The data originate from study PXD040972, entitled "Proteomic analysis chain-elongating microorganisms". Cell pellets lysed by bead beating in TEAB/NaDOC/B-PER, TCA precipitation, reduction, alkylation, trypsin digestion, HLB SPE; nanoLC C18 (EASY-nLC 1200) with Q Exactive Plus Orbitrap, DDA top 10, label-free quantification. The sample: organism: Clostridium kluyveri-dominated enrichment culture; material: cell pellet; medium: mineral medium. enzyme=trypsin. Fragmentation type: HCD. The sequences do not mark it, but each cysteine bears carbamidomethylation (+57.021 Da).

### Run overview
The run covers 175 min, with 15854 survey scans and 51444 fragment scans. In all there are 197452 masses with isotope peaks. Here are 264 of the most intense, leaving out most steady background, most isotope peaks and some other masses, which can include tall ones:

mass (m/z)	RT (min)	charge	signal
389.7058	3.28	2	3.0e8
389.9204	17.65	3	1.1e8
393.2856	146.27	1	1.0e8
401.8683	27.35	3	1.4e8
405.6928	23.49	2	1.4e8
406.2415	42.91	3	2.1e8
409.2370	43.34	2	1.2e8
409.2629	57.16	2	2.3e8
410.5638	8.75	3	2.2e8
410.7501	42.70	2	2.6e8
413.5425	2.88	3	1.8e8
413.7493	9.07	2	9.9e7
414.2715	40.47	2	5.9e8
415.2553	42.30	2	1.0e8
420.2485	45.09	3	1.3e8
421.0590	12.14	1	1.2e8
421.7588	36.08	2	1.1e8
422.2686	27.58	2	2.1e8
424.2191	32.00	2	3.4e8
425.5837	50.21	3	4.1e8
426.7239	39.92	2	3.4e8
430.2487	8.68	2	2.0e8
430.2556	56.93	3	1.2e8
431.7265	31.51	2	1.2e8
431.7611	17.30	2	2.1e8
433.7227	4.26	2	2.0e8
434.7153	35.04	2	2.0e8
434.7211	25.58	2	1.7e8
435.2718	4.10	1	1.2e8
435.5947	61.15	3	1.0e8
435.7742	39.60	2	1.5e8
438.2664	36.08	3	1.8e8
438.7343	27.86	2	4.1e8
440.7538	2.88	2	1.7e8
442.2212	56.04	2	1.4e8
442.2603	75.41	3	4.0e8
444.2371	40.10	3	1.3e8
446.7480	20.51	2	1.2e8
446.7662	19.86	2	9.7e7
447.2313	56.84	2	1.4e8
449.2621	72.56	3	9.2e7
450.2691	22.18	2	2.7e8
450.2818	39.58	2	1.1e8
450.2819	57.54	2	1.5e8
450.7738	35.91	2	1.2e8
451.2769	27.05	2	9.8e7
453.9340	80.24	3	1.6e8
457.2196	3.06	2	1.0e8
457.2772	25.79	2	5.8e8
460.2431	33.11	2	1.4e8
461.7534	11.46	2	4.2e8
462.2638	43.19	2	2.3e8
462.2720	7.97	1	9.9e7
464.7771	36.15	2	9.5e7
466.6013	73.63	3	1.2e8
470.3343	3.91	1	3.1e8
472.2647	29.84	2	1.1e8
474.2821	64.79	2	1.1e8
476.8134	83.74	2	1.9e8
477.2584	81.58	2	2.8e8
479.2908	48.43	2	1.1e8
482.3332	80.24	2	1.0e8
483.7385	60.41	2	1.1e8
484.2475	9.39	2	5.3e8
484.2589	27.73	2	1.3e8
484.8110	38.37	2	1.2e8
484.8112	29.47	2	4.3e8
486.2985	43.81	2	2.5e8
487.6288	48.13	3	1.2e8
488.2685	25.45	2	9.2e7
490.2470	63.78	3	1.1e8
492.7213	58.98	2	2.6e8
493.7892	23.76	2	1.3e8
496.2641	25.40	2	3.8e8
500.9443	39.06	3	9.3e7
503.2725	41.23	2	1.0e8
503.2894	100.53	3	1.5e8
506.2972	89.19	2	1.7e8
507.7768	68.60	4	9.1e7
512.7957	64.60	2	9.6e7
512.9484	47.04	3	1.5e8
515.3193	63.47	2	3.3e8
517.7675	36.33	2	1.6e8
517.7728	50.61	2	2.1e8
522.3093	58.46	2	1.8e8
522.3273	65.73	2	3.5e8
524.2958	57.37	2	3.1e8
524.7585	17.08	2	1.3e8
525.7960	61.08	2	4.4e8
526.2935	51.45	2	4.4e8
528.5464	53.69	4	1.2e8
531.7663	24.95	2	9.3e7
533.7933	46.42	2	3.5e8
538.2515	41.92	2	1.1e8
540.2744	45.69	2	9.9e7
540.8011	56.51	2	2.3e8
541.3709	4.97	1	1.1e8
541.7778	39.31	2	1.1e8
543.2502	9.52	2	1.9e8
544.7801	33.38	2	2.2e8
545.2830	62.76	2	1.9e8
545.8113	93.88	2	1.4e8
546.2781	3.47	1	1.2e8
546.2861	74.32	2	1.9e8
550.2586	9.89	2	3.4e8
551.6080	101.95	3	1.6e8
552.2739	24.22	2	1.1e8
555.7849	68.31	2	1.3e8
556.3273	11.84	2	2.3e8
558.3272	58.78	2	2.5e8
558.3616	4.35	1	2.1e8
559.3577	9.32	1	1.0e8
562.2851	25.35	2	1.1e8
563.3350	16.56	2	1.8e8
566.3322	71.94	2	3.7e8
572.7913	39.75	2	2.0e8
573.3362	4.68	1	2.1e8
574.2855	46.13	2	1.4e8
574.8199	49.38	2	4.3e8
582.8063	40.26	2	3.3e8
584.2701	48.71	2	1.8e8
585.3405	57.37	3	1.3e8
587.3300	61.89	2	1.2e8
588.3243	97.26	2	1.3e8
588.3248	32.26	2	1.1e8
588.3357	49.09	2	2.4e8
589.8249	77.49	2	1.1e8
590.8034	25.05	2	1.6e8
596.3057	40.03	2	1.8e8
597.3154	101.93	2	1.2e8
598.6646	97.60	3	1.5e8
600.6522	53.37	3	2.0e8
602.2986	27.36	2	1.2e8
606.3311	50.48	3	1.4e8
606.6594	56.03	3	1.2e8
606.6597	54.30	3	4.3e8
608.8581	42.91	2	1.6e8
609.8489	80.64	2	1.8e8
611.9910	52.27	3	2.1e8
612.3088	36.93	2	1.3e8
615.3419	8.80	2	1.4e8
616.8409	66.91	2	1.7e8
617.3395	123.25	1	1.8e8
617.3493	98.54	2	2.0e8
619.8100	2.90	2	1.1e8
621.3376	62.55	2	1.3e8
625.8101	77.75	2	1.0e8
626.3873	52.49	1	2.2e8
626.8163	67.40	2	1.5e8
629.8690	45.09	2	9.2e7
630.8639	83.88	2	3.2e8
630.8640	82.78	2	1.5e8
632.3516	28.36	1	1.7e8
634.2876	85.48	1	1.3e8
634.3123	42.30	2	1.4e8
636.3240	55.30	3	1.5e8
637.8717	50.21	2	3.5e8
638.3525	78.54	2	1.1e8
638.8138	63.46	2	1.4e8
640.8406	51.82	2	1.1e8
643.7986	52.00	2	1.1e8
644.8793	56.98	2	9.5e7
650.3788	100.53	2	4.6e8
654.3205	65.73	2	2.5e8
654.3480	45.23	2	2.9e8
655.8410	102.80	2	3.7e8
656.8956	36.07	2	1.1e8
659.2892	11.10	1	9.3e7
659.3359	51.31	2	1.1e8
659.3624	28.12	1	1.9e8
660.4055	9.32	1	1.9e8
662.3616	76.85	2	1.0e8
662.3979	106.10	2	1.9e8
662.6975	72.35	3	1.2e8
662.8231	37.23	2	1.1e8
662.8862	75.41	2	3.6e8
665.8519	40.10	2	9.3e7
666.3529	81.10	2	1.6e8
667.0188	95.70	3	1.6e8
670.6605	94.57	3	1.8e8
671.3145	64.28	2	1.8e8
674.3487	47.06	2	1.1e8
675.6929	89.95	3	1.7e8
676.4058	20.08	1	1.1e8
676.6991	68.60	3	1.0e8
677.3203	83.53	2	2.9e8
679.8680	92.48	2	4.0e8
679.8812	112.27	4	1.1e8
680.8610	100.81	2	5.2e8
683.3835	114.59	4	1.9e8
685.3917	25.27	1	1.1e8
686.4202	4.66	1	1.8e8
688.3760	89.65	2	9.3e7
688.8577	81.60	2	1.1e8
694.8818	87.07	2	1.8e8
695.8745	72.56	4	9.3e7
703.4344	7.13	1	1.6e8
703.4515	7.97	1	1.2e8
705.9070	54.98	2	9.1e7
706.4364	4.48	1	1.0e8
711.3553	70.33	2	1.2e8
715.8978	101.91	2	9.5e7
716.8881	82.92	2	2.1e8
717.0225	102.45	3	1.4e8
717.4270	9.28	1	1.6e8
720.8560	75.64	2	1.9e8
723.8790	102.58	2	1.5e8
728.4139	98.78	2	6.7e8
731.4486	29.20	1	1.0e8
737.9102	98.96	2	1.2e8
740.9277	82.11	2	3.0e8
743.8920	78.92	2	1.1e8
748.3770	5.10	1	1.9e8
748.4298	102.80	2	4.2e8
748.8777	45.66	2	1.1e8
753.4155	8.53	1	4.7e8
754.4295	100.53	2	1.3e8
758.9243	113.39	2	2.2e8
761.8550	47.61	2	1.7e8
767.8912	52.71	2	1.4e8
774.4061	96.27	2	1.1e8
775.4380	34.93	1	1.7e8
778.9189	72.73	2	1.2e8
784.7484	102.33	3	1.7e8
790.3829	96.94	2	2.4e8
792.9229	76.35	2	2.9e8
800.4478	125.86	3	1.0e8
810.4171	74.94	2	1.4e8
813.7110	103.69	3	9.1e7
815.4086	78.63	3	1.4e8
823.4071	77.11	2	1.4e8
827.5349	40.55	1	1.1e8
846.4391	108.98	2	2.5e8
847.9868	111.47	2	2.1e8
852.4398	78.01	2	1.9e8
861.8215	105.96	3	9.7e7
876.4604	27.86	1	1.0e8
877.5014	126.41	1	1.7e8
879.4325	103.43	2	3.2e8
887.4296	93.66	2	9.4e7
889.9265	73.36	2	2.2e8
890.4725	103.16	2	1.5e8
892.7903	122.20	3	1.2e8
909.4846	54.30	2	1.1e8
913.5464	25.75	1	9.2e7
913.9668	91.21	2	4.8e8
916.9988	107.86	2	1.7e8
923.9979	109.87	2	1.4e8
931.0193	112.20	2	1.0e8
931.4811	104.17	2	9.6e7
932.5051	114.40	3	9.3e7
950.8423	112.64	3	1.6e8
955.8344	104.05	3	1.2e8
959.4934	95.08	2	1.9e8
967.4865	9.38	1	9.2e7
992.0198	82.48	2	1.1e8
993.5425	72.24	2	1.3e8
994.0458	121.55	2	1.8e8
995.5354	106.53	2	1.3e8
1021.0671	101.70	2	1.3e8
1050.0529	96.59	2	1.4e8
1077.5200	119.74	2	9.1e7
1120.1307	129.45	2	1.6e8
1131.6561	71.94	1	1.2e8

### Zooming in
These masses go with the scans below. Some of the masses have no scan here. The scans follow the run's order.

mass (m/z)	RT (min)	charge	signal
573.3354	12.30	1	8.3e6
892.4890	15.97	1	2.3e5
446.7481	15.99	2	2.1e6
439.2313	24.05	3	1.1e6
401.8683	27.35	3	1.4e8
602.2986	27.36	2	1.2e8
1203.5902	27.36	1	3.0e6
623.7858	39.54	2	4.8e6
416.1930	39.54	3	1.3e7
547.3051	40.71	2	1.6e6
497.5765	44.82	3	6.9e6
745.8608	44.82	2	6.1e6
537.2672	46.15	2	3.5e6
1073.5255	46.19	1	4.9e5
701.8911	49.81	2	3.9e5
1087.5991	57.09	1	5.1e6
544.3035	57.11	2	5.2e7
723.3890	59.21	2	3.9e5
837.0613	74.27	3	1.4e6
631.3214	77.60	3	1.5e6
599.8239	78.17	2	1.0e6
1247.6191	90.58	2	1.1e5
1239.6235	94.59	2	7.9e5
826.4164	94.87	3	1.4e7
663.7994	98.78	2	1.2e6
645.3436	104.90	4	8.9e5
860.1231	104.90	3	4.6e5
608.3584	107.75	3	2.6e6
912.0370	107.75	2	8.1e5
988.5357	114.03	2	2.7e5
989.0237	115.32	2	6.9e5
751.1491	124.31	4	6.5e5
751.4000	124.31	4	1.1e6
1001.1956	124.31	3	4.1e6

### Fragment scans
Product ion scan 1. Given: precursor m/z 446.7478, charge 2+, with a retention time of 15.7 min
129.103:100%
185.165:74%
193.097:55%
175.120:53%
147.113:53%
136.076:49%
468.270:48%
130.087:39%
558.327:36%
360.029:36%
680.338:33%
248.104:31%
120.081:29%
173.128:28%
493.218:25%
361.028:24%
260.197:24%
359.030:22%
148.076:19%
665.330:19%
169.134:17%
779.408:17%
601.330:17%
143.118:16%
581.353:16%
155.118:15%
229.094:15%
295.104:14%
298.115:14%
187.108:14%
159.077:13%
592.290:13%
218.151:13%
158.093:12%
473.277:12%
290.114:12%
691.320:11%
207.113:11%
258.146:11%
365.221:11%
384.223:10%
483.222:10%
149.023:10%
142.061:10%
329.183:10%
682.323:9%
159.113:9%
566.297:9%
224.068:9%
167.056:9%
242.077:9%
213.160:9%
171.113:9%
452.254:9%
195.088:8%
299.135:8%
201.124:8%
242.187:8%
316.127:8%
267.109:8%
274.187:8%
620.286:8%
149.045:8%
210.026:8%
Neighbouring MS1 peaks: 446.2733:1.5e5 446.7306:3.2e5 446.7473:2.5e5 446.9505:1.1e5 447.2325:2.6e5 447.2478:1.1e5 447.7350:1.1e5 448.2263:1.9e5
Assignments:
- 147.113: y1 +K
- 218.151: y2 +A
- 365.221: y3 +F
- 452.254: y4 +S
- 566.297: y5 +N
- 680.338: y6 +N
- 779.408: y7 +V
- 213.160: b2 +IV
- 129.103: y1-H2O
- 130.087: y1-NH3
- 201.124: y2-NH3
- 185.165: a2
- 298.115: int(NNS-H2O)
- 316.127: int(NNS)
- 120.081: F immonium
Proposed peptide: IVNNSFAK
ID confidence: secure
Also possible: -

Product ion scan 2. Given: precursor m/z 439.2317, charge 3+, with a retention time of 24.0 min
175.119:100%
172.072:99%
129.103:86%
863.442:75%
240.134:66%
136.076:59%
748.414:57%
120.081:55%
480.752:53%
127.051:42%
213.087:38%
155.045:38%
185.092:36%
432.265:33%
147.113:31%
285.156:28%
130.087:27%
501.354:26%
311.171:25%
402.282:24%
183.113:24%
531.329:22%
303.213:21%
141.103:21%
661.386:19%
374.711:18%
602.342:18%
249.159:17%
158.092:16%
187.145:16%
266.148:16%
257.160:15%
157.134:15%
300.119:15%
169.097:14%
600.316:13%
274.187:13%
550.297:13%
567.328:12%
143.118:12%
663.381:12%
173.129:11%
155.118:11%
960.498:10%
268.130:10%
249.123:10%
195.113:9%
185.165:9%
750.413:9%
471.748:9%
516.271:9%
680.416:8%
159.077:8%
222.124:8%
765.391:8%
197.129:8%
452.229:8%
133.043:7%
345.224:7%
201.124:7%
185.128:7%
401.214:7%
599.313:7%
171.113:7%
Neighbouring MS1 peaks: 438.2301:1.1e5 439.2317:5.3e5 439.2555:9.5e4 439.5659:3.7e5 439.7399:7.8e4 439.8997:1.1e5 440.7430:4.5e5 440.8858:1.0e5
Assignments:
- 175.119: y1 +R
- 303.213: y2 +K
- 402.282: y3 +V
- 501.354: y4 +V
- 661.386: y5 +C
- 748.414: y6 +S
- 374.711: y6^2
- 863.442: y7 +D
- 960.498: y8 +P
- 480.752: y8^2
- 516.271: y9^2 +A
- 172.072: b2 +GN
- 285.156: b3 +L
- 158.092: y1-NH3
- 471.748: y8-H2O^2
- 155.045: b2-NH3
- 268.130: b3-NH3
- 257.160: a3
- 141.103: int(AP-CO)
- 157.134: int(LA-CO)
- 169.097: int(AP)
- 185.092: int(PD-CO)
- 185.128: int(LA)
- 213.087: int(PD)
- 300.119: int(PDS)
- 133.043: C(cam) immonium
Proposed peptide: GNLAPDSCVVKR
ID confidence: secure
Also possible: -

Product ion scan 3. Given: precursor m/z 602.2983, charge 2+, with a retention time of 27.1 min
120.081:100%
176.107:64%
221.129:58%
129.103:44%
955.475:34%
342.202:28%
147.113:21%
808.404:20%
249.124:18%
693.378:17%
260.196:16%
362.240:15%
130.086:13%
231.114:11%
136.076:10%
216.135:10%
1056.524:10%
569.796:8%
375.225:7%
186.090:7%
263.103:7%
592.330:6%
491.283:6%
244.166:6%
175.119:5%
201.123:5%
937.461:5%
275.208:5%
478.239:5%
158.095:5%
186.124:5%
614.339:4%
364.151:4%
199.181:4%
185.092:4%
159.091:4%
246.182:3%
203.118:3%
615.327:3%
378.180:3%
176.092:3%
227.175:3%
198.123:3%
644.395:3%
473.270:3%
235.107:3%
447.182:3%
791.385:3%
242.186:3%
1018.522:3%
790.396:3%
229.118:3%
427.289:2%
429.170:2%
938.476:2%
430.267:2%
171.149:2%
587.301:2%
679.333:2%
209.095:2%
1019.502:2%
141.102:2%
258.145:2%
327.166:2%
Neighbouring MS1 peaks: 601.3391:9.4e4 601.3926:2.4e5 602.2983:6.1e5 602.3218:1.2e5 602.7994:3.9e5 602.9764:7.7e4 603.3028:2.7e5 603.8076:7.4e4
Assignments:
- 147.113: y1 +K
- 275.208: y2 +K
- 362.240: y3 +S
- 491.283: y4 +E
- 592.330: y5 +T
- 693.378: y6 +T
- 808.404: y7 +D
- 955.475: y8 +F
- 478.239: y8^2
- 1056.524: y9 +T
- 249.124: b2 +FT
- 129.103: y1-H2O
- 130.086: y1-NH3
- 473.270: y4-H2O
- 790.396: y7-H2O
- 791.385: y7-NH3
- 937.461: y8-H2O
- 231.114: b2-H2O
- 378.180: b3-H2O
- 221.129: a2
- 198.123: int(SK-H2O)
- 216.135: int(SK)
- 235.107: int(FD-CO)
- 263.103: int(FD)
- 364.151: int(TFD)
- 120.081: F immonium
Proposed peptide: FTFDTTESKK
ID confidence: secure
Also possible: -

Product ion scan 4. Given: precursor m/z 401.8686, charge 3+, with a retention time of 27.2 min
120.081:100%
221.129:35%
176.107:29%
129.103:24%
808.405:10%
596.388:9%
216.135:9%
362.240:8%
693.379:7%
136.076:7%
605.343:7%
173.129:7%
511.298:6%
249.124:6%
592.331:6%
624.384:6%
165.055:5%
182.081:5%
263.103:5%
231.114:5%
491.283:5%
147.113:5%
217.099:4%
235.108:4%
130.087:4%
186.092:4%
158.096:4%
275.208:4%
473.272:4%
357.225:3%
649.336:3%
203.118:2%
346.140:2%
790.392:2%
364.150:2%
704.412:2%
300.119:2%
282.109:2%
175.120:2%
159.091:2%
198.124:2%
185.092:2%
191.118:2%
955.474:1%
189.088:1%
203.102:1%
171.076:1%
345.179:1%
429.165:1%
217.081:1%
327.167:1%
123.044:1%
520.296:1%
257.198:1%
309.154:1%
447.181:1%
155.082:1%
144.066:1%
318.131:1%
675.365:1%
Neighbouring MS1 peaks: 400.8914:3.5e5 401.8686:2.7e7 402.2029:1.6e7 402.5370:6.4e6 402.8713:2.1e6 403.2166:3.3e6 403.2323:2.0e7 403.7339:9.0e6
Same neutral mass as scan 3, at another charge and at about the same time. The peaks in common include that scan's y1, y2, y3, y4, y5, y6, y7 and y8.
Assignments:
- 147.113: y1 +K
- 275.208: y2 +K
- 362.240: y3 +S
- 491.283: y4 +E
- 592.331: y5 +T
- 693.379: y6 +T
- 808.405: y7 +D
- 955.474: y8 +F
- 249.124: b2 +FT
- 129.103: y1-H2O
- 130.087: y1-NH3
- 257.198: y2-H2O
- 473.272: y4-H2O
- 675.365: y6-H2O
- 790.392: y7-H2O
- 231.114: b2-H2O
- 221.129: a2
- 185.092: int(TT-H2O)
- 189.088: int(DT-CO)
- 198.124: int(SK-H2O)
- 203.102: int(TT)
- 216.135: int(SK)
- 217.081: int(DT)
- 235.108: int(FD-CO)
- 263.103: int(FD)
- 300.119: int(DTT-H2O)
- 318.131: int(DTT)
- 327.167: int(ESK-H2O)
- 345.179: int(ESK)
- 346.140: int(TFD-H2O)
- 364.150: int(TFD)
- 120.081: F immonium
Proposed peptide: FTFDTTESKK
ID confidence: secure
Also possible: -

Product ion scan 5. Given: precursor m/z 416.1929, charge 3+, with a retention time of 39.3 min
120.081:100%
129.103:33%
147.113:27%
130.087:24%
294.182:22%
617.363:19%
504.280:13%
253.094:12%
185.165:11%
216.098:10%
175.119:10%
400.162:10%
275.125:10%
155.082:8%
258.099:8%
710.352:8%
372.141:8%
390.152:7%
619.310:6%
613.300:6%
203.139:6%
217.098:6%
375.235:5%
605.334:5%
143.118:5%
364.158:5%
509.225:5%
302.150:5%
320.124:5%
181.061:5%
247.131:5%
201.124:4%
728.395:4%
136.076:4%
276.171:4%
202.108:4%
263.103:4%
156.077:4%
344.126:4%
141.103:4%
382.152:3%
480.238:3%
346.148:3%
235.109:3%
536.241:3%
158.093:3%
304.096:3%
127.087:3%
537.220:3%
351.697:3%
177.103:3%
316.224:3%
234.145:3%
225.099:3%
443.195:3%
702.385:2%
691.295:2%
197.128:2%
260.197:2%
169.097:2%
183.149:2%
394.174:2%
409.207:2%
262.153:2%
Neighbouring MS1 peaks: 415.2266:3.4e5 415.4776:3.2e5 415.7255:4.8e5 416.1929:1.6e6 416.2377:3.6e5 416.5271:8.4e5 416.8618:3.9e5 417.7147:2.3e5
Assignments:
- 147.113: y1 +K
- 294.182: y2 +F
- 409.207: y3 +D
- 613.300: y5 +GF
- 710.352: y6 +P
- 263.103: b2 +FD
- 400.162: b3 +H
- 537.220: b4 +H
- 691.295: b6 +PG
- 346.148: b6^2
- 129.103: y1-H2O
- 130.087: y1-NH3
- 276.171: y2-H2O
- 382.152: b3-H2O
- 235.109: a2
- 509.225: a4
- 127.087: int(PG-CO)
- 155.082: int(PG)
- 225.099: int(DH-CO)
- 247.131: int(HH-CO)
- 253.094: int(DH)
- 275.125: int(HH)
- 302.150: int(PGF)
- 320.124: int(GFD)
- 390.152: int(DHH)
- 120.081: F immonium
Proposed peptide: FDHHPGFDFK
ID confidence: secure
Also possible: -

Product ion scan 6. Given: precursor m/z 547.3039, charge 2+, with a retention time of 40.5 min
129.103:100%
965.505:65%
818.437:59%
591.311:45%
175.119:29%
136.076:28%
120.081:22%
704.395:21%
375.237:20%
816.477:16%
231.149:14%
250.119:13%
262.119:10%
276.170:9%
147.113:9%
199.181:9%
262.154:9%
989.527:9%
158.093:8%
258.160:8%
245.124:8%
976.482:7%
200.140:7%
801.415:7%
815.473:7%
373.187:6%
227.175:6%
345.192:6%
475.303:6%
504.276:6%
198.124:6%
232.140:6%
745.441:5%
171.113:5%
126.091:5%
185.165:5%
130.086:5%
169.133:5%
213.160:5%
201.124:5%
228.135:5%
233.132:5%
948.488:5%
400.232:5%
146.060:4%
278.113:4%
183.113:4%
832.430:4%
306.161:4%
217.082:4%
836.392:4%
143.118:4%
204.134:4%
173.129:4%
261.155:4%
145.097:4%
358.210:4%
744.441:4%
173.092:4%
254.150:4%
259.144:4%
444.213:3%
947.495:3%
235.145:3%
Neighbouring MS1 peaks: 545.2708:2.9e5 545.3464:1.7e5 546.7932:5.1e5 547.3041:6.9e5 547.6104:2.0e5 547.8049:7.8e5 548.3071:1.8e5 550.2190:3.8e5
Assignments:
- 175.119: y1 +R
- 262.154: y2 +S
- 375.237: y3 +I
- 504.276: y4 +E
- 591.311: y5 +S
- 704.395: y6 +I
- 818.437: y7 +N
- 965.505: y8 +F
- 276.170: b2 +KF
- 158.093: y1-NH3
- 245.124: y2-NH3
- 358.210: y3-NH3
- 801.415: y7-NH3
- 947.495: y8-H2O
- 948.488: y8-NH3
- 258.160: b2-H2O
- 259.144: b2-NH3
- 373.187: b3-NH3
- 173.129: int(IS-CO)
- 183.113: int(IS-H2O)
- 200.140: int(NI-CO)
- 201.124: int(IS)
- 217.082: int(SE)
- 228.135: int(NI)
- 262.119: int(FN)
- 444.213: int(NISE)
- 120.081: F immonium
Proposed peptide: KFNISEISR
ID confidence: secure
Also possible: -

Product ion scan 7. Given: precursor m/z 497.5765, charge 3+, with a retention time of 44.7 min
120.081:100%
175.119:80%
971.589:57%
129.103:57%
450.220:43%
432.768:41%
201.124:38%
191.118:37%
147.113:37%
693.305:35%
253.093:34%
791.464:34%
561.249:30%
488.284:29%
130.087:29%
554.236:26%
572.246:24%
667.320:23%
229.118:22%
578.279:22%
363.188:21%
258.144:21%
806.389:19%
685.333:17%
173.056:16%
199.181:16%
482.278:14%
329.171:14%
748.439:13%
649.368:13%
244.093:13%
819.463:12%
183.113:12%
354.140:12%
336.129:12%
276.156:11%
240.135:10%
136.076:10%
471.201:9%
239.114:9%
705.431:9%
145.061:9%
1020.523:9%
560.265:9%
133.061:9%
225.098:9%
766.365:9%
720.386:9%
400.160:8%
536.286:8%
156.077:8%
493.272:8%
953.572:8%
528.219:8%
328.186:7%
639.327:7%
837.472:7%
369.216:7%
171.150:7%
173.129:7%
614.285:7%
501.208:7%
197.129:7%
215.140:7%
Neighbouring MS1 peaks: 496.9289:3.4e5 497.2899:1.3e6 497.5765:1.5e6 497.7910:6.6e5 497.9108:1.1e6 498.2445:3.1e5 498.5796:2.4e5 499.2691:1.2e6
Assignments:
- 147.113: y1 +K
- 276.156: y2 +E
- 363.188: y3 +S
- 450.220: y4 +S
- 578.279: y5 +Q
- 693.305: y6 +D
- 806.389: y7 +L
- 1020.523: y9 +TI
- 471.201: b4
- 572.246: b5 +T
- 685.333: b6 +I
- 129.103: y1-H2O
- 130.087: y1-NH3
- 258.144: y2-H2O
- 560.265: y5-H2O
- 561.249: y5-NH3
- 554.236: b5-H2O
- 667.320: b6-H2O
- 191.118: a2
- 197.129: int(TI-H2O)
- 201.124: int(LD-CO)
- 215.140: int(TI)
- 225.098: int(DH-CO)
- 229.118: int(LD)
- 239.114: int(HT)
- 244.093: int(DQ)
- 253.093: int(DH)
- 336.129: int(DHT-H2O)
- 354.140: int(DHT)
- 400.160: int(FDH)
- 501.208: int(FDHT)
- 120.081: F immonium
Proposed peptide: AFDHTILDQSSEK
ID confidence: secure
Also possible: -

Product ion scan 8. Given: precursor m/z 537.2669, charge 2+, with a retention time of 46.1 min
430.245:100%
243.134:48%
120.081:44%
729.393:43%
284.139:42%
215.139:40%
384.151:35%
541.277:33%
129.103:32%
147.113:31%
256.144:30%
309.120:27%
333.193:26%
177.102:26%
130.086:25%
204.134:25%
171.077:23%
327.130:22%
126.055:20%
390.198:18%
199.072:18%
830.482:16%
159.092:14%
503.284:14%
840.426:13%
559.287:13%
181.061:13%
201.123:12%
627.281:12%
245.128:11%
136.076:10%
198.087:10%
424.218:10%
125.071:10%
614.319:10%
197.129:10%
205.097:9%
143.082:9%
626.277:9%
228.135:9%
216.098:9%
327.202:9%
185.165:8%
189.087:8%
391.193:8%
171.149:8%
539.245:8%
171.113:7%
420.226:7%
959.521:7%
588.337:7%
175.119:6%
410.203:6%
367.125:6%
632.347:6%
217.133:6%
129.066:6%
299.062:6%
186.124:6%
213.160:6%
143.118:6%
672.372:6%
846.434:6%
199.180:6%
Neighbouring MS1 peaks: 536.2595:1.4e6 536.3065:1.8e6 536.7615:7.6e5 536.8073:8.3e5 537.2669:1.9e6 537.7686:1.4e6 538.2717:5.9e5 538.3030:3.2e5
Assignments:
- 147.113: y1 +K
- 333.193: y2 +W
- 430.245: y3 +P
- 559.287: y4 +E
- 672.372: y5 +L
- 729.393: y6 +G
- 129.103: y1-H2O
- 130.086: y1-NH3
- 541.277: y4-H2O
- 840.426: y7-NH3
- 420.226: y7-H2O^2
- 199.072: b2-H2O
- 327.130: b3-H2O
- 384.151: b4-H2O
- 626.277: b6-H2O
- 189.087: a2
- 159.092: W immonium
Proposed peptide: ESQGLEPWK
ID confidence: secure
Also possible: -

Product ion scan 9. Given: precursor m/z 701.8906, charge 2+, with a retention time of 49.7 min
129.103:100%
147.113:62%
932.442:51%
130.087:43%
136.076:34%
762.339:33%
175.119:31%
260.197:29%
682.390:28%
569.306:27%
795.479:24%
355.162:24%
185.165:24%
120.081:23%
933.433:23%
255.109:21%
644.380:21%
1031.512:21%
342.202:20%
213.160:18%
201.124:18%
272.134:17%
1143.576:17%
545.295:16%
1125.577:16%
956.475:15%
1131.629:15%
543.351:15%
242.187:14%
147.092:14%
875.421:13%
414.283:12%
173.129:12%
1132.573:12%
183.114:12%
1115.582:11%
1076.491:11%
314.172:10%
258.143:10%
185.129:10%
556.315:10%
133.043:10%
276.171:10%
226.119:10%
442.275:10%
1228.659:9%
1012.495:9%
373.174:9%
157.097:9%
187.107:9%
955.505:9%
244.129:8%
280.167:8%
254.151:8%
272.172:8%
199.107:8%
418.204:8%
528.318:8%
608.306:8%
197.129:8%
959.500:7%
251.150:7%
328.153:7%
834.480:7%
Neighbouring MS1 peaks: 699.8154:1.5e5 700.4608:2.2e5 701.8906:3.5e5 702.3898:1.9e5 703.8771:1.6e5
Assignments:
- 147.113: y1 +K
- 260.197: y2 +I
- 608.306: y5 +CST
- 834.480: y7 +II
- 1131.629: y10 +PTV
- 644.380: y11^2 +R
- 272.134: b2 +DR
- 569.306: b5 +PTV
- 682.390: b6 +I
- 795.479: b7 +I
- 955.505: b8 +C
- 1143.576: b10 +ST
- 129.103: y1-H2O
- 130.087: y1-NH3
- 242.187: y2-H2O
- 255.109: b2-NH3
- 1125.577: b10-H2O
- 1115.582: a10
- 133.043: C(cam) immonium
Proposed peptide: DRPTVIICSTIK
ID confidence: secure
Also possible: -

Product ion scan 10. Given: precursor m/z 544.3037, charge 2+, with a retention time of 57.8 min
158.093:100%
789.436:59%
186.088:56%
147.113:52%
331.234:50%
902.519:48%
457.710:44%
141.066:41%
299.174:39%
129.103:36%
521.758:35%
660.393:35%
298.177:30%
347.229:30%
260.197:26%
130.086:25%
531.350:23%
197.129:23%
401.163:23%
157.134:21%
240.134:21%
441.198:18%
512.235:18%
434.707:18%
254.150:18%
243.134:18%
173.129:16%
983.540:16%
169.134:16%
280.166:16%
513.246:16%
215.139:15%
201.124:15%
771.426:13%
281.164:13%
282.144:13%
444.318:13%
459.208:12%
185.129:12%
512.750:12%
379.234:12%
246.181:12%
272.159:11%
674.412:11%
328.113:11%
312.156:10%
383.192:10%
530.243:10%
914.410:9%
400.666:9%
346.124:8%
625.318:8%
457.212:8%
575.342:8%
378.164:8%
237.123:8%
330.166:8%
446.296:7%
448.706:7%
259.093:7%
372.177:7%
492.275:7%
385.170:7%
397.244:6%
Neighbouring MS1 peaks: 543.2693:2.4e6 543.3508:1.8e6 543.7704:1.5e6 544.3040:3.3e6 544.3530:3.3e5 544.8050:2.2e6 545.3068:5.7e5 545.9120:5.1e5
Assignments:
- 147.113: y1 +K
- 260.197: y2 +L
- 331.234: y3 +A
- 444.318: y4 +I
- 531.350: y5 +S
- 660.393: y6 +E
- 789.436: y7 +E
- 902.519: y8 +L
- 186.088: b2 +NA
- 299.174: b3 +L
- 129.103: y1-H2O
- 130.086: y1-NH3
- 771.426: y7-H2O
- 281.164: b3-H2O
- 282.144: b3-NH3
- 158.093: a2
- 157.134: int(AL-CO)
- 173.129: int(SI-CO)
- 185.129: int(AL)
- 201.124: int(SI)
- 215.139: int(LE-CO)
- 243.134: int(LE)
- 254.150: int(SIA-H2O)
- 259.093: int(EE)
- 272.159: int(SIA)
- 312.156: int(ESI-H2O)
- 328.113: int(EES-H2O)
- 330.166: int(ESI)
- 346.124: int(EES)
- 372.177: int(LEE)
- 459.208: int(LEES)
Proposed peptide: NALEESIALK
ID confidence: secure
Also possible: -

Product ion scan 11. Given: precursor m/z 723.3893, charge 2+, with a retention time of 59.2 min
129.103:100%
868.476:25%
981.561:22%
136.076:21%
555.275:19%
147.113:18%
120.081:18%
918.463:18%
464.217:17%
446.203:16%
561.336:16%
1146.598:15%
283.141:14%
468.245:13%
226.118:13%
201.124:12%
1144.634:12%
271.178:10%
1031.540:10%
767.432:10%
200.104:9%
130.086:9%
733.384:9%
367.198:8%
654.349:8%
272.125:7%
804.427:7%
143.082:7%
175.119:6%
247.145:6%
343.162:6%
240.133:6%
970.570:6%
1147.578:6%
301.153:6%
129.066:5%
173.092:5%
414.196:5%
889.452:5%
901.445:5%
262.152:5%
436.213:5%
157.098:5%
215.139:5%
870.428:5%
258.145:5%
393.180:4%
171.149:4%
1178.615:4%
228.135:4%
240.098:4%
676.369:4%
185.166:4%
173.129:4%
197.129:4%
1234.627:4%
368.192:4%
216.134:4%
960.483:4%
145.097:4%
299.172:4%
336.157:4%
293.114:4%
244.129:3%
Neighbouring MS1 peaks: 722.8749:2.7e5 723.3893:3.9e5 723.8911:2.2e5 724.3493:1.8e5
Assignments:
- 147.113: y1 +K
- 367.198: y3 +GY
- 468.245: y4 +T
- 555.275: y5 +S
- 654.349: y6 +V
- 767.432: y7 +L
- 868.476: y8 +T
- 981.561: y9 +I
- 1144.634: y10 +Y
- 301.153: b3 +GDK
- 464.217: b4 +Y
- 129.103: y1-H2O
- 130.086: y1-NH3
- 283.141: b3-H2O
- 446.203: b4-H2O
- 136.076: Y immonium
Proposed peptide: GDKYITLVSTGYK as its M+1 isotope
ID confidence: secure
Also possible: -

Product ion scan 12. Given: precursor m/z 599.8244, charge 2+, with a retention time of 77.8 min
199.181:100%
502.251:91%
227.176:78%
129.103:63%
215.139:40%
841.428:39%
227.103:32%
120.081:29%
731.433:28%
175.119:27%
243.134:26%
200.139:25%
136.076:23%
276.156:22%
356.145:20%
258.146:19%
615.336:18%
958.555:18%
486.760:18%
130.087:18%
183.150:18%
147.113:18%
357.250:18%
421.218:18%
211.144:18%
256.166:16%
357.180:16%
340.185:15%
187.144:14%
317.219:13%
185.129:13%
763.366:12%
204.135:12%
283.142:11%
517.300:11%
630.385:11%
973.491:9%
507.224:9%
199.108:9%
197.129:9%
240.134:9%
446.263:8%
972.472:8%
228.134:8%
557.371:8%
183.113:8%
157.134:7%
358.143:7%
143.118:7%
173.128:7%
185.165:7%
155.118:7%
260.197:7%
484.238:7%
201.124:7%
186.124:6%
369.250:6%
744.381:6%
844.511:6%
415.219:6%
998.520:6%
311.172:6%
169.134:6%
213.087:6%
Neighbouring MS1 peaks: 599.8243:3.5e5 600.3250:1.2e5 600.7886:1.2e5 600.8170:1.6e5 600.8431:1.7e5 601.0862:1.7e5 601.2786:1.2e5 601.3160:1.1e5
Assignments:
- 147.113: y1 +K
- 276.156: y2 +E
- 502.251: y4 +PE
- 615.336: y5 +I
- 744.381: y6 +E
- 841.428: y7 +P
- 421.218: y7^2
- 972.472: y8 +M
- 227.176: b2 +LL
- 129.103: y1-H2O
- 130.087: y1-NH3
- 258.146: y2-H2O
- 484.238: y4-H2O
- 199.181: a2
- 340.185: int(PEI)
- 356.145: int(PEE)
- 358.143: int(MPE)
Proposed peptide: LLMPEIPEEK
ID confidence: secure
Also possible: -

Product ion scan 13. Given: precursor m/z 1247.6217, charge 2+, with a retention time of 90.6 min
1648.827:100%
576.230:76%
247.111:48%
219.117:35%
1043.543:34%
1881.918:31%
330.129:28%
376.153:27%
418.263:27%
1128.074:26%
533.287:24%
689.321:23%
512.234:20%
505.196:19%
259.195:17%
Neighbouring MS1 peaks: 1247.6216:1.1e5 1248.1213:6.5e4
Assignments:
- 418.263: y4
- 533.287: y5 +D
- 1043.543: y9
- 1648.827: y15
- 247.111: b2 +M[Oxidation]V
- 376.153: b3 +E
- 505.196: b4 +E
- 576.230: b5 +A
- 689.321: b6 +I
- 512.234: b5-CH4SO
- 219.117: a2
- 330.129: int(EEA)
Proposed peptide: M[Oxidation]VEEAIGVPVSANHYYAIDGTIK as its M+1 isotope
ID confidence: probable
Also possible: -

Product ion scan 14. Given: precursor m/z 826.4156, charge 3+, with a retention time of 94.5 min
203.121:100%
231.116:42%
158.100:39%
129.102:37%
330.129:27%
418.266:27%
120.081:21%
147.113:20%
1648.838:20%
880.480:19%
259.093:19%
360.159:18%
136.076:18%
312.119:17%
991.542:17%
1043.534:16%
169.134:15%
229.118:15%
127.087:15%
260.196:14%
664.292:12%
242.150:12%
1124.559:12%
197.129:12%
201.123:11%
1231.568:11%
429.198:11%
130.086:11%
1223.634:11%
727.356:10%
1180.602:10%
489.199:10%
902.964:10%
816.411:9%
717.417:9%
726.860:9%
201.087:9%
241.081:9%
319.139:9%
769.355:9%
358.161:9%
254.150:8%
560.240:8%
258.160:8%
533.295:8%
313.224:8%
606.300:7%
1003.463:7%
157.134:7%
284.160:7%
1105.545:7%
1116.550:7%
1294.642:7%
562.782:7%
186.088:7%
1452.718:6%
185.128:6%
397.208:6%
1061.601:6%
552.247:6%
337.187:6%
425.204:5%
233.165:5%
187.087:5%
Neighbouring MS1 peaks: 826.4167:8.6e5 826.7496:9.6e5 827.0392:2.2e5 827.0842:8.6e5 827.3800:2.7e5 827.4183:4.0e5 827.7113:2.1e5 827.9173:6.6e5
Assignments:
- 147.113: y1 +K
- 260.196: y2 +I
- 418.266: y4 +GT
- 533.295: y5 +D
- 717.417: y7 +AI
- 880.480: y8 +Y
- 1043.534: y9 +Y
- 1180.602: y10 +H
- 1294.642: y11 +N
- 1452.718: y13 +SA
- 726.860: y13^2
- 1648.838: y15 +PV
- 902.964: y17^2 +GV
- 231.116: b2 +MV
- 360.159: b3 +E
- 489.199: b4 +E
- 560.240: b5 +A
- 129.102: y1-H2O
- 130.086: y1-NH3
- 201.123: y4-NH3^2
- 816.411: y15-NH3^2
- 203.121: a2
- 157.134: int(AI-CO)
- 169.134: int(VP-CO)
- 185.128: int(AI)
- 186.088: int(AN)
- 197.129: int(VP)
- 201.087: int(EA)
- 229.118: int(VE)
- 241.081: int(EE-H2O)
- 242.150: int(AIG)
- 254.150: int(GVP)
- 259.093: int(EE)
- 284.160: int(PVS)
- 312.119: int(EEA-H2O)
- 330.129: int(EEA)
- 358.161: int(VEE)
- 429.198: int(VEEA)
- 606.300: int(PVSANH)
- 136.076: Y immonium
- 727.356: y13^2 13C
Proposed peptide: MVEEAIGVPVSANHYYAIDGTIK
ID confidence: secure
Also possible: -

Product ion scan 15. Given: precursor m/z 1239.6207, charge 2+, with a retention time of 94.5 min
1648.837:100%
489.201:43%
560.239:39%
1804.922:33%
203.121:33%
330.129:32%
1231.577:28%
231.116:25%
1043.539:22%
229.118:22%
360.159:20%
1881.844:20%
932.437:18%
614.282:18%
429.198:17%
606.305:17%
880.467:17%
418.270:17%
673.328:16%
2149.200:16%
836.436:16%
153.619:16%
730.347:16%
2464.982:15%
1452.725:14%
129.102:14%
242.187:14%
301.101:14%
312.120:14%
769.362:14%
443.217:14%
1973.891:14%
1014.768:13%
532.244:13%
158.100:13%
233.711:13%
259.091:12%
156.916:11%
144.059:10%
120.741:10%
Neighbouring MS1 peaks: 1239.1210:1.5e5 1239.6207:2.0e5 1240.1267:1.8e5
Assignments:
- 418.270: y4
- 880.467: y8
- 1043.539: y9 +Y
- 1452.725: y13
- 1648.837: y15 +PV
- 1804.922: y17 +GV
- 231.116: b2 +MV
- 360.159: b3 +E
- 489.201: b4 +E
- 560.239: b5 +A
- 673.328: b6 +I
- 730.347: b7 +G
- 129.102: y1-H2O
- 242.187: y2-H2O
- 203.121: a2
- 532.244: a5
- 229.118: int(VE)
- 259.091: int(EE)
- 312.120: int(EEA-H2O)
- 330.129: int(EEA)
- 429.198: int(VEEA)
- 443.217: int(EEAI)
Proposed peptide: MVEEAIGVPVSANHYYAIDGTIK as its M+1 isotope
ID confidence: secure
Also possible: -

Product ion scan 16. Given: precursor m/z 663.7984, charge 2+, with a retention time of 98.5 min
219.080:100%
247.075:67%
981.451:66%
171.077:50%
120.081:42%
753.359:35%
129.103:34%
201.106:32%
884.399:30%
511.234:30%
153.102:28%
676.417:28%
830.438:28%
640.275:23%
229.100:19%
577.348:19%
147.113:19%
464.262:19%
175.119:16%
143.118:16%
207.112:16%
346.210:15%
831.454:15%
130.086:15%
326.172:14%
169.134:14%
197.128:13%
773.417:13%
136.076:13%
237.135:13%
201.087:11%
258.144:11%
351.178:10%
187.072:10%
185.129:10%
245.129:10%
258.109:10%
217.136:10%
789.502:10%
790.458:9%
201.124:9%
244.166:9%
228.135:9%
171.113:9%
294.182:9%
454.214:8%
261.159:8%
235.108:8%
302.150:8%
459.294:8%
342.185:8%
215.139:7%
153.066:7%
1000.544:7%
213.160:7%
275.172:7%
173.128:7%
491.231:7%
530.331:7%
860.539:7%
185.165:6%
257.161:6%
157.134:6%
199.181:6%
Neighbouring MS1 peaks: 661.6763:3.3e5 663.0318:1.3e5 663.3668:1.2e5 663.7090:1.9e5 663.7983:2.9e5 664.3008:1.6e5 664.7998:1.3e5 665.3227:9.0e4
Assignments:
- 147.113: y1 +K
- 294.182: y2 +F
- 454.214: y3 +C
- 511.234: y4 +G
- 640.275: y5 +E
- 753.359: y6 +L
- 884.399: y7 +M
- 981.451: y8 +P
- 491.231: y8^2
- 247.075: b2 +DM
- 129.103: y1-H2O
- 130.086: y1-NH3
- 219.080: a2
- 169.134: int(VP-CO)
- 187.072: int(EG)
- 197.128: int(VP)
- 201.106: int(PM-CO)
- 229.100: int(PM)
- 342.185: int(PML)
- 120.081: F immonium
Proposed peptide: DMVPMLEGCFK
ID confidence: secure
Also possible: -

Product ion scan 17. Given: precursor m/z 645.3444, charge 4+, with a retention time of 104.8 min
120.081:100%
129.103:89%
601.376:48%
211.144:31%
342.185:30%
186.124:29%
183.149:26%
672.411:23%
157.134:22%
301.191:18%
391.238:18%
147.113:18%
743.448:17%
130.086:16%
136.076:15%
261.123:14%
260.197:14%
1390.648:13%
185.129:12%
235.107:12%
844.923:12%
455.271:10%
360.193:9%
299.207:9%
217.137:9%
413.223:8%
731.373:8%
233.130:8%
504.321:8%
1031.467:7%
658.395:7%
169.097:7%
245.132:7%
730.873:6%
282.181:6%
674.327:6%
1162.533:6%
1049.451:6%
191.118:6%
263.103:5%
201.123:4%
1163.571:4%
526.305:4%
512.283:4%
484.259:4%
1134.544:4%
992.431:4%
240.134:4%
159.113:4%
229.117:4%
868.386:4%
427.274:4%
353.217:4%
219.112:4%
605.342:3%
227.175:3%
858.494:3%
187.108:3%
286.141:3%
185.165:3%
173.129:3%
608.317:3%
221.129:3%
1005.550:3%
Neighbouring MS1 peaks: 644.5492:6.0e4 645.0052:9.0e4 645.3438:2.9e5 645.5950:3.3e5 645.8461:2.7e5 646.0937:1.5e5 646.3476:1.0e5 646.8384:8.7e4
Assignments:
- 147.113: y1 +K
- 260.197: y2 +I
- 391.238: y3 +M
- 504.321: y4 +I
- 601.376: y5 +P
- 301.191: y5^2
- 672.411: y6 +A
- 743.448: y7 +A
- 1005.550: y9 +DF
- 299.207: b3 +LGK
- 658.395: b6 +PYV
- 674.327: b12^2
- 730.873: b13^2 +L
- 844.923: b15^2 +ID
- 129.103: y1-H2O
- 130.086: y1-NH3
- 282.181: b3-NH3
- 169.097: int(AP)
- 183.149: int(PI-CO)
- 186.124: int(GK)
- 191.118: int(FA-CO)
- 201.123: int(ID-CO)
- 211.144: int(PI)
- 217.137: int(IM-CO)
- 219.112: int(FA)
- 227.175: int(LI)
- 229.117: int(ID)
- 233.130: int(PY-CO)
- 235.107: int(DF-CO)
- 240.134: int(AAP)
- 245.132: int(IM)
- 261.123: int(PY)
- 263.103: int(DF)
- 342.185: int(PIM)
- 353.217: int(AAPI)
- 360.193: int(PYV)
- 413.223: int(APIM)
- 455.271: int(PIMI)
- 120.081: F immonium
- 136.076: Y immonium
- 731.373: b13^2 13C
Proposed peptide: LGKPYVYTCHAGLIDFAAPIMIK
ID confidence: secure
Also possible: -

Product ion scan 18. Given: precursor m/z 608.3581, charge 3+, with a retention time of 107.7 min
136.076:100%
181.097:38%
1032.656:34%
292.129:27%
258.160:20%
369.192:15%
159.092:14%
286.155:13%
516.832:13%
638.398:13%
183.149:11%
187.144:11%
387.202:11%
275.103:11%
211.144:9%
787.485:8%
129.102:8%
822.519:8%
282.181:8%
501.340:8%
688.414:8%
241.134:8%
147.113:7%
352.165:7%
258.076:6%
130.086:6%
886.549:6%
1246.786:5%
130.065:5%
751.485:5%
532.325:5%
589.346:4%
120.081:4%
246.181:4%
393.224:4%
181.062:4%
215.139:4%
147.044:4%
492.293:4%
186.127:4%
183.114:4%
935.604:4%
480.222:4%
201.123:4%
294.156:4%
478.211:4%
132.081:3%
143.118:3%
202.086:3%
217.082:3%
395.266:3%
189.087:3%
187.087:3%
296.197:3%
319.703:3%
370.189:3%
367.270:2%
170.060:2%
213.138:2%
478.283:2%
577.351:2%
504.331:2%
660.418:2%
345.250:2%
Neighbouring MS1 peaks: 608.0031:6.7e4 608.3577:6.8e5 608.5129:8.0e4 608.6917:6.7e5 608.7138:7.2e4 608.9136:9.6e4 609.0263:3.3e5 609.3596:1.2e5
Assignments:
- 147.113: y1 +K
- 246.181: y2 +V
- 345.250: y3 +V
- 501.340: y5 +GV
- 638.398: y6 +H
- 319.703: y6^2
- 751.485: y7 +I
- 822.519: y8 +A
- 935.604: y9 +L
- 1032.656: y10 +P
- 516.832: y10^2
- 1246.786: y12 +TI
- 292.129: b2 +YQ
- 478.211: b3 +W
- 129.102: y1-H2O
- 130.086: y1-NH3
- 275.103: b2-NH3
- 183.114: int(VT-H2O)
- 183.149: int(IP-CO)
- 187.144: int(TI-CO)
- 201.123: int(VT)
- 211.144: int(IP)
- 215.139: int(TI)
- 258.160: int(WV-CO)
- 282.181: int(PLA)
- 286.155: int(WV)
- 294.156: int(HGV)
- 369.192: int(WVT-H2O)
- 387.202: int(WVT)
- 393.224: int(HGVV)
- 395.266: int(IPLA)
- 532.325: int(PLAIH)
- 589.346: int(PLAIHG)
- 136.076: Y immonium
- 159.092: W immonium
Proposed peptide: YQWVTIPLAIHGVVVK
ID confidence: secure
Also possible: -

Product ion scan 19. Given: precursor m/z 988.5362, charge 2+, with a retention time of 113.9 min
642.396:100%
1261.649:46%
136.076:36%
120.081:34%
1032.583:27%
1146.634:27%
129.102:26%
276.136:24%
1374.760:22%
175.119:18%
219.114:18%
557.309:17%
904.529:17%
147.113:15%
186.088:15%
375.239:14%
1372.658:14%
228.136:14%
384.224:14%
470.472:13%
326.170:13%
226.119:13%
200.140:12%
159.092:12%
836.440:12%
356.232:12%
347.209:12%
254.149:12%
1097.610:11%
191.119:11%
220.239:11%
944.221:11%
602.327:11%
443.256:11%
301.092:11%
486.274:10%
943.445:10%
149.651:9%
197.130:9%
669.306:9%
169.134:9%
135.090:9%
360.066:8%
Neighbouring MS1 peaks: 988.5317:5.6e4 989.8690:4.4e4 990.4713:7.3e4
Assignments:
- 175.119: y1 +R
- 375.239: y3 +LS
- 642.396: y6 +PGI
- 904.529: y8 +YV
- 1032.583: y10 +GA
- 1146.634: y11 +N
- 1261.649: y12 +D
- 1374.760: y13 +I
- 219.114: b2 +AF
- 276.136: b3 +G
- 602.327: b6 +VNL
- 191.119: a2
- 169.134: int(VP-CO)
- 197.130: int(VP)
- 200.140: int(NL-CO)
- 228.136: int(NL)
- 254.149: int(VPG)
- 384.224: int(GVNL)
- 120.081: F immonium
- 136.076: Y immonium
Proposed peptide: AFGVNLIDNGAYVPGILSR
ID confidence: secure
Also possible: -

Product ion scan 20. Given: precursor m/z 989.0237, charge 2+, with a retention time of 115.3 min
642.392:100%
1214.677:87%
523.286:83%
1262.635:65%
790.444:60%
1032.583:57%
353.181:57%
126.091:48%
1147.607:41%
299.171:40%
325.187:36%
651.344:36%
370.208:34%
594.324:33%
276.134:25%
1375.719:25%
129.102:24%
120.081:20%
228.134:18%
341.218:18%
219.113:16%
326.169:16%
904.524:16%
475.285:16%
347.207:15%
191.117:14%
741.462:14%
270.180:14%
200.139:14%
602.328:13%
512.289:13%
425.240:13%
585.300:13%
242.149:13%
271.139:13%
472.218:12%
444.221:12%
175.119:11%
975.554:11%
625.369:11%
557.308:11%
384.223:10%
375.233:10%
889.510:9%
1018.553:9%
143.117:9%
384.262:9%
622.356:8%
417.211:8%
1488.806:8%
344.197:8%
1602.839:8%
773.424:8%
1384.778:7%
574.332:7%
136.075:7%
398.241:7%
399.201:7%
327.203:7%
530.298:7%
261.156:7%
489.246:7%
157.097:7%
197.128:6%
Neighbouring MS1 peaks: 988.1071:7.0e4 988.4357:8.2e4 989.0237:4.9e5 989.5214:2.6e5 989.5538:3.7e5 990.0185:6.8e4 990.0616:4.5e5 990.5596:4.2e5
Compared with scan 19, the neutral mass is about 0.97 Da heavier. Recurring here: that scan's b2, b3, b6, y1, y3, y6, y8 and y10. Shifted by that mass: scan 19's y11 to 1147.607, y12 to 1262.635, y13 to 1375.719.
Assignments:
- 175.119: y1 +R
- 375.233: y3 +LS
- 642.392: y6 +PGI
- 741.462: y7 +V
- 904.524: y8 +Y
- 975.554: y9 +A
- 1032.583: y10 +G
- 1147.607: y11 +N[Deamidated]
- 1262.635: y12 +D
- 1375.719: y13 +I
- 1488.806: y14 +L
- 219.113: b2 +AF
- 276.134: b3 +G
- 489.246: b5 +VN
- 602.328: b6 +L
- 625.369: y6-NH3
- 472.218: b5-NH3
- 585.300: b6-NH3
- 191.117: a2
- 574.332: a6
- 271.139: int(GVN)
- 327.203: int(VNL)
- 341.218: int(NLI)
- 384.223: int(GVNL)
- 417.211: int(YVPG)
- 120.081: F immonium
- 136.075: Y immonium
Proposed peptide: AFGVNLIDN[Deamidated]GAYVPGILSR
ID confidence: secure
Also possible: -

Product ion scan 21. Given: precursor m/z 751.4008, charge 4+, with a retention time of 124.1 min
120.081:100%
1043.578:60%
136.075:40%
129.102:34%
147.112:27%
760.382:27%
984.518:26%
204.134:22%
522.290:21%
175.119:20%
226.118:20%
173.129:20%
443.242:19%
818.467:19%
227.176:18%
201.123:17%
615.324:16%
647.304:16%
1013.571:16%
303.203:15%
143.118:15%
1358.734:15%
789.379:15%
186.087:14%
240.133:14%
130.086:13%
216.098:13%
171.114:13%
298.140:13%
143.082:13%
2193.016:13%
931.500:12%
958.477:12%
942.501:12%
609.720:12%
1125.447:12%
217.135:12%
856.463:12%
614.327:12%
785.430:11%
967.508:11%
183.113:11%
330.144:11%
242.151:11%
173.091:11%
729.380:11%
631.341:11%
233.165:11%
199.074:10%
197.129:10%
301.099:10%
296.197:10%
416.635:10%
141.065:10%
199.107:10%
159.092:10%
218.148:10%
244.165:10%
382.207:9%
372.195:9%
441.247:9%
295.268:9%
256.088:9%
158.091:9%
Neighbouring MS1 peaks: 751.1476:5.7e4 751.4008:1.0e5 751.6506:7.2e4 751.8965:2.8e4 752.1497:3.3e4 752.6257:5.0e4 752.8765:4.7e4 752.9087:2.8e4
Assignments:
- 147.112: y1 +K
- 204.134: y2 +G
- 303.203: y3 +V
- 818.467: y8
- 1043.578: y10 +PQ
- 522.290: y10^2
- 1358.734: y13 +SEV
- 143.082: b2 +AA
- 240.133: b3 +P
- 789.379: b8
- 129.102: y1-H2O
- 130.086: y1-NH3
- 647.304: int(PSYGLE)
- 136.075: Y immonium
Proposed peptide: AAPSYGLEIVTAGVTNVSEVPQSLDSIVGK as its M+1 isotope
ID confidence: probable
Also possible: -

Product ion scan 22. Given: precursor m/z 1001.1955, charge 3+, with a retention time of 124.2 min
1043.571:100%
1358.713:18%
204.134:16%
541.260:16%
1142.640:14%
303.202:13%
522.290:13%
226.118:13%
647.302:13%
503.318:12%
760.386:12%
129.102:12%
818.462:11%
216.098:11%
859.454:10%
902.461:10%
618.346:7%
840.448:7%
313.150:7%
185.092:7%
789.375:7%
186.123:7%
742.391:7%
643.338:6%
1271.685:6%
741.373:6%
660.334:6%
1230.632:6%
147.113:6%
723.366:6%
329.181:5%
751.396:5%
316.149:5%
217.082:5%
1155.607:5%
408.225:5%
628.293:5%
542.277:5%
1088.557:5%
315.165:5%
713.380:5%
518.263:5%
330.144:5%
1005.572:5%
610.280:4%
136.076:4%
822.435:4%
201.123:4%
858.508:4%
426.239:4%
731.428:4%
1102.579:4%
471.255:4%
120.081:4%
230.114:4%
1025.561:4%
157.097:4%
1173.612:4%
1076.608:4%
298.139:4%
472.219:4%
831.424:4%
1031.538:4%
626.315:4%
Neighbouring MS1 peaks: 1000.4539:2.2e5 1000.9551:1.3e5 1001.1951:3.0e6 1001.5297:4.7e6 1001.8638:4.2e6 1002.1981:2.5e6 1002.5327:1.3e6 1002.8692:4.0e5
Assignments:
- 147.113: y1 +K
- 204.134: y2 +G
- 303.202: y3 +V
- 503.318: y5 +SI
- 618.346: y6 +D
- 731.428: y7 +L
- 818.462: y8 +S
- 1043.571: y10 +PQ
- 522.290: y10^2
- 1142.640: y11 +V
- 1271.685: y12 +E
- 1358.713: y13 +S
- 660.334: b7
- 789.375: b8 +E
- 902.461: b9 +I
- 1102.579: b11 +VT
- 1173.612: b12 +A
- 1230.632: b13 +G
- 129.102: y1-H2O
- 186.123: y2-H2O
- 1025.561: y10-H2O
- 472.219: b5-H2O
- 1155.607: b12-H2O
- 157.097: int(GV)
- 185.092: int(PS)
- 201.123: int(VT)
- 216.098: int(TN)
- 217.082: int(SE)
- 226.118: int(PQ)
- 230.114: int(TAG)
- 298.139: int(VSE-H2O)
- 313.150: int(PQS)
- 315.165: int(VTN)
- 316.149: int(VSE)
- 329.181: int(QSL)
- 518.263: int(PSYGL)
- 541.260: int(PQSLD)
- 628.293: int(PQSLDS)
- 647.302: int(PSYGLE)
- 136.076: Y immonium
Proposed peptide: AAPSYGLEIVTAGVTNVSEVPQSLDSIVGK
ID confidence: secure
Also possible: -

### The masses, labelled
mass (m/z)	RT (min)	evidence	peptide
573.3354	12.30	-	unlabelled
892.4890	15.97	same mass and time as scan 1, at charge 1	IVNNSFAK
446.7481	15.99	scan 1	IVNNSFAK
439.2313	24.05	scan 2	GNLAPDSCVVKR
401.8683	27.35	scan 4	FTFDTTESKK
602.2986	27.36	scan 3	FTFDTTESKK
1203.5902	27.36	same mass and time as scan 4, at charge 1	FTFDTTESKK
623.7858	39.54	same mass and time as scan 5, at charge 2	FDHHPGFDFK
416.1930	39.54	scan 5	FDHHPGFDFK
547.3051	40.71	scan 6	KFNISEISR
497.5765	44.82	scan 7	AFDHTILDQSSEK
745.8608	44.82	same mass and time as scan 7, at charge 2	AFDHTILDQSSEK
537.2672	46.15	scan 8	ESQGLEPWK
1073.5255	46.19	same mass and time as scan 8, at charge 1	ESQGLEPWK
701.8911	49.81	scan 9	DRPTVIICSTIK
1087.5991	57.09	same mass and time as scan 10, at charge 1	NALEESIALK
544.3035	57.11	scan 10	NALEESIALK
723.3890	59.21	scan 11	GDKYITLVSTGYK as its M+1 isotope
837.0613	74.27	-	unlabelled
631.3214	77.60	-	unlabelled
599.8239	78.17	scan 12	LLMPEIPEEK
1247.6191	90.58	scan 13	M[Oxidation]VEEAIGVPVSANHYYAIDGTIK as its M+1 isotope
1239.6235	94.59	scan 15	MVEEAIGVPVSANHYYAIDGTIK as its M+1 isotope
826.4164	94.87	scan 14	MVEEAIGVPVSANHYYAIDGTIK
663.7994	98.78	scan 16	DMVPMLEGCFK
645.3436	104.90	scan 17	LGKPYVYTCHAGLIDFAAPIMIK
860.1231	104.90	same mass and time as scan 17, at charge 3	LGKPYVYTCHAGLIDFAAPIMIK
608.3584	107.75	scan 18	YQWVTIPLAIHGVVVK
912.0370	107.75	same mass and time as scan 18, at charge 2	YQWVTIPLAIHGVVVK
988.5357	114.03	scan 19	AFGVNLIDNGAYVPGILSR
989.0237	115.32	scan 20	AFGVNLIDN[Deamidated]GAYVPGILSR
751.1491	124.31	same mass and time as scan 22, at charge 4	AAPSYGLEIVTAGVTNVSEVPQSLDSIVGK
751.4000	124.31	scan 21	AAPSYGLEIVTAGVTNVSEVPQSLDSIVGK as its M+1 isotope
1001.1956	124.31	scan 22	AAPSYGLEIVTAGVTNVSEVPQSLDSIVGK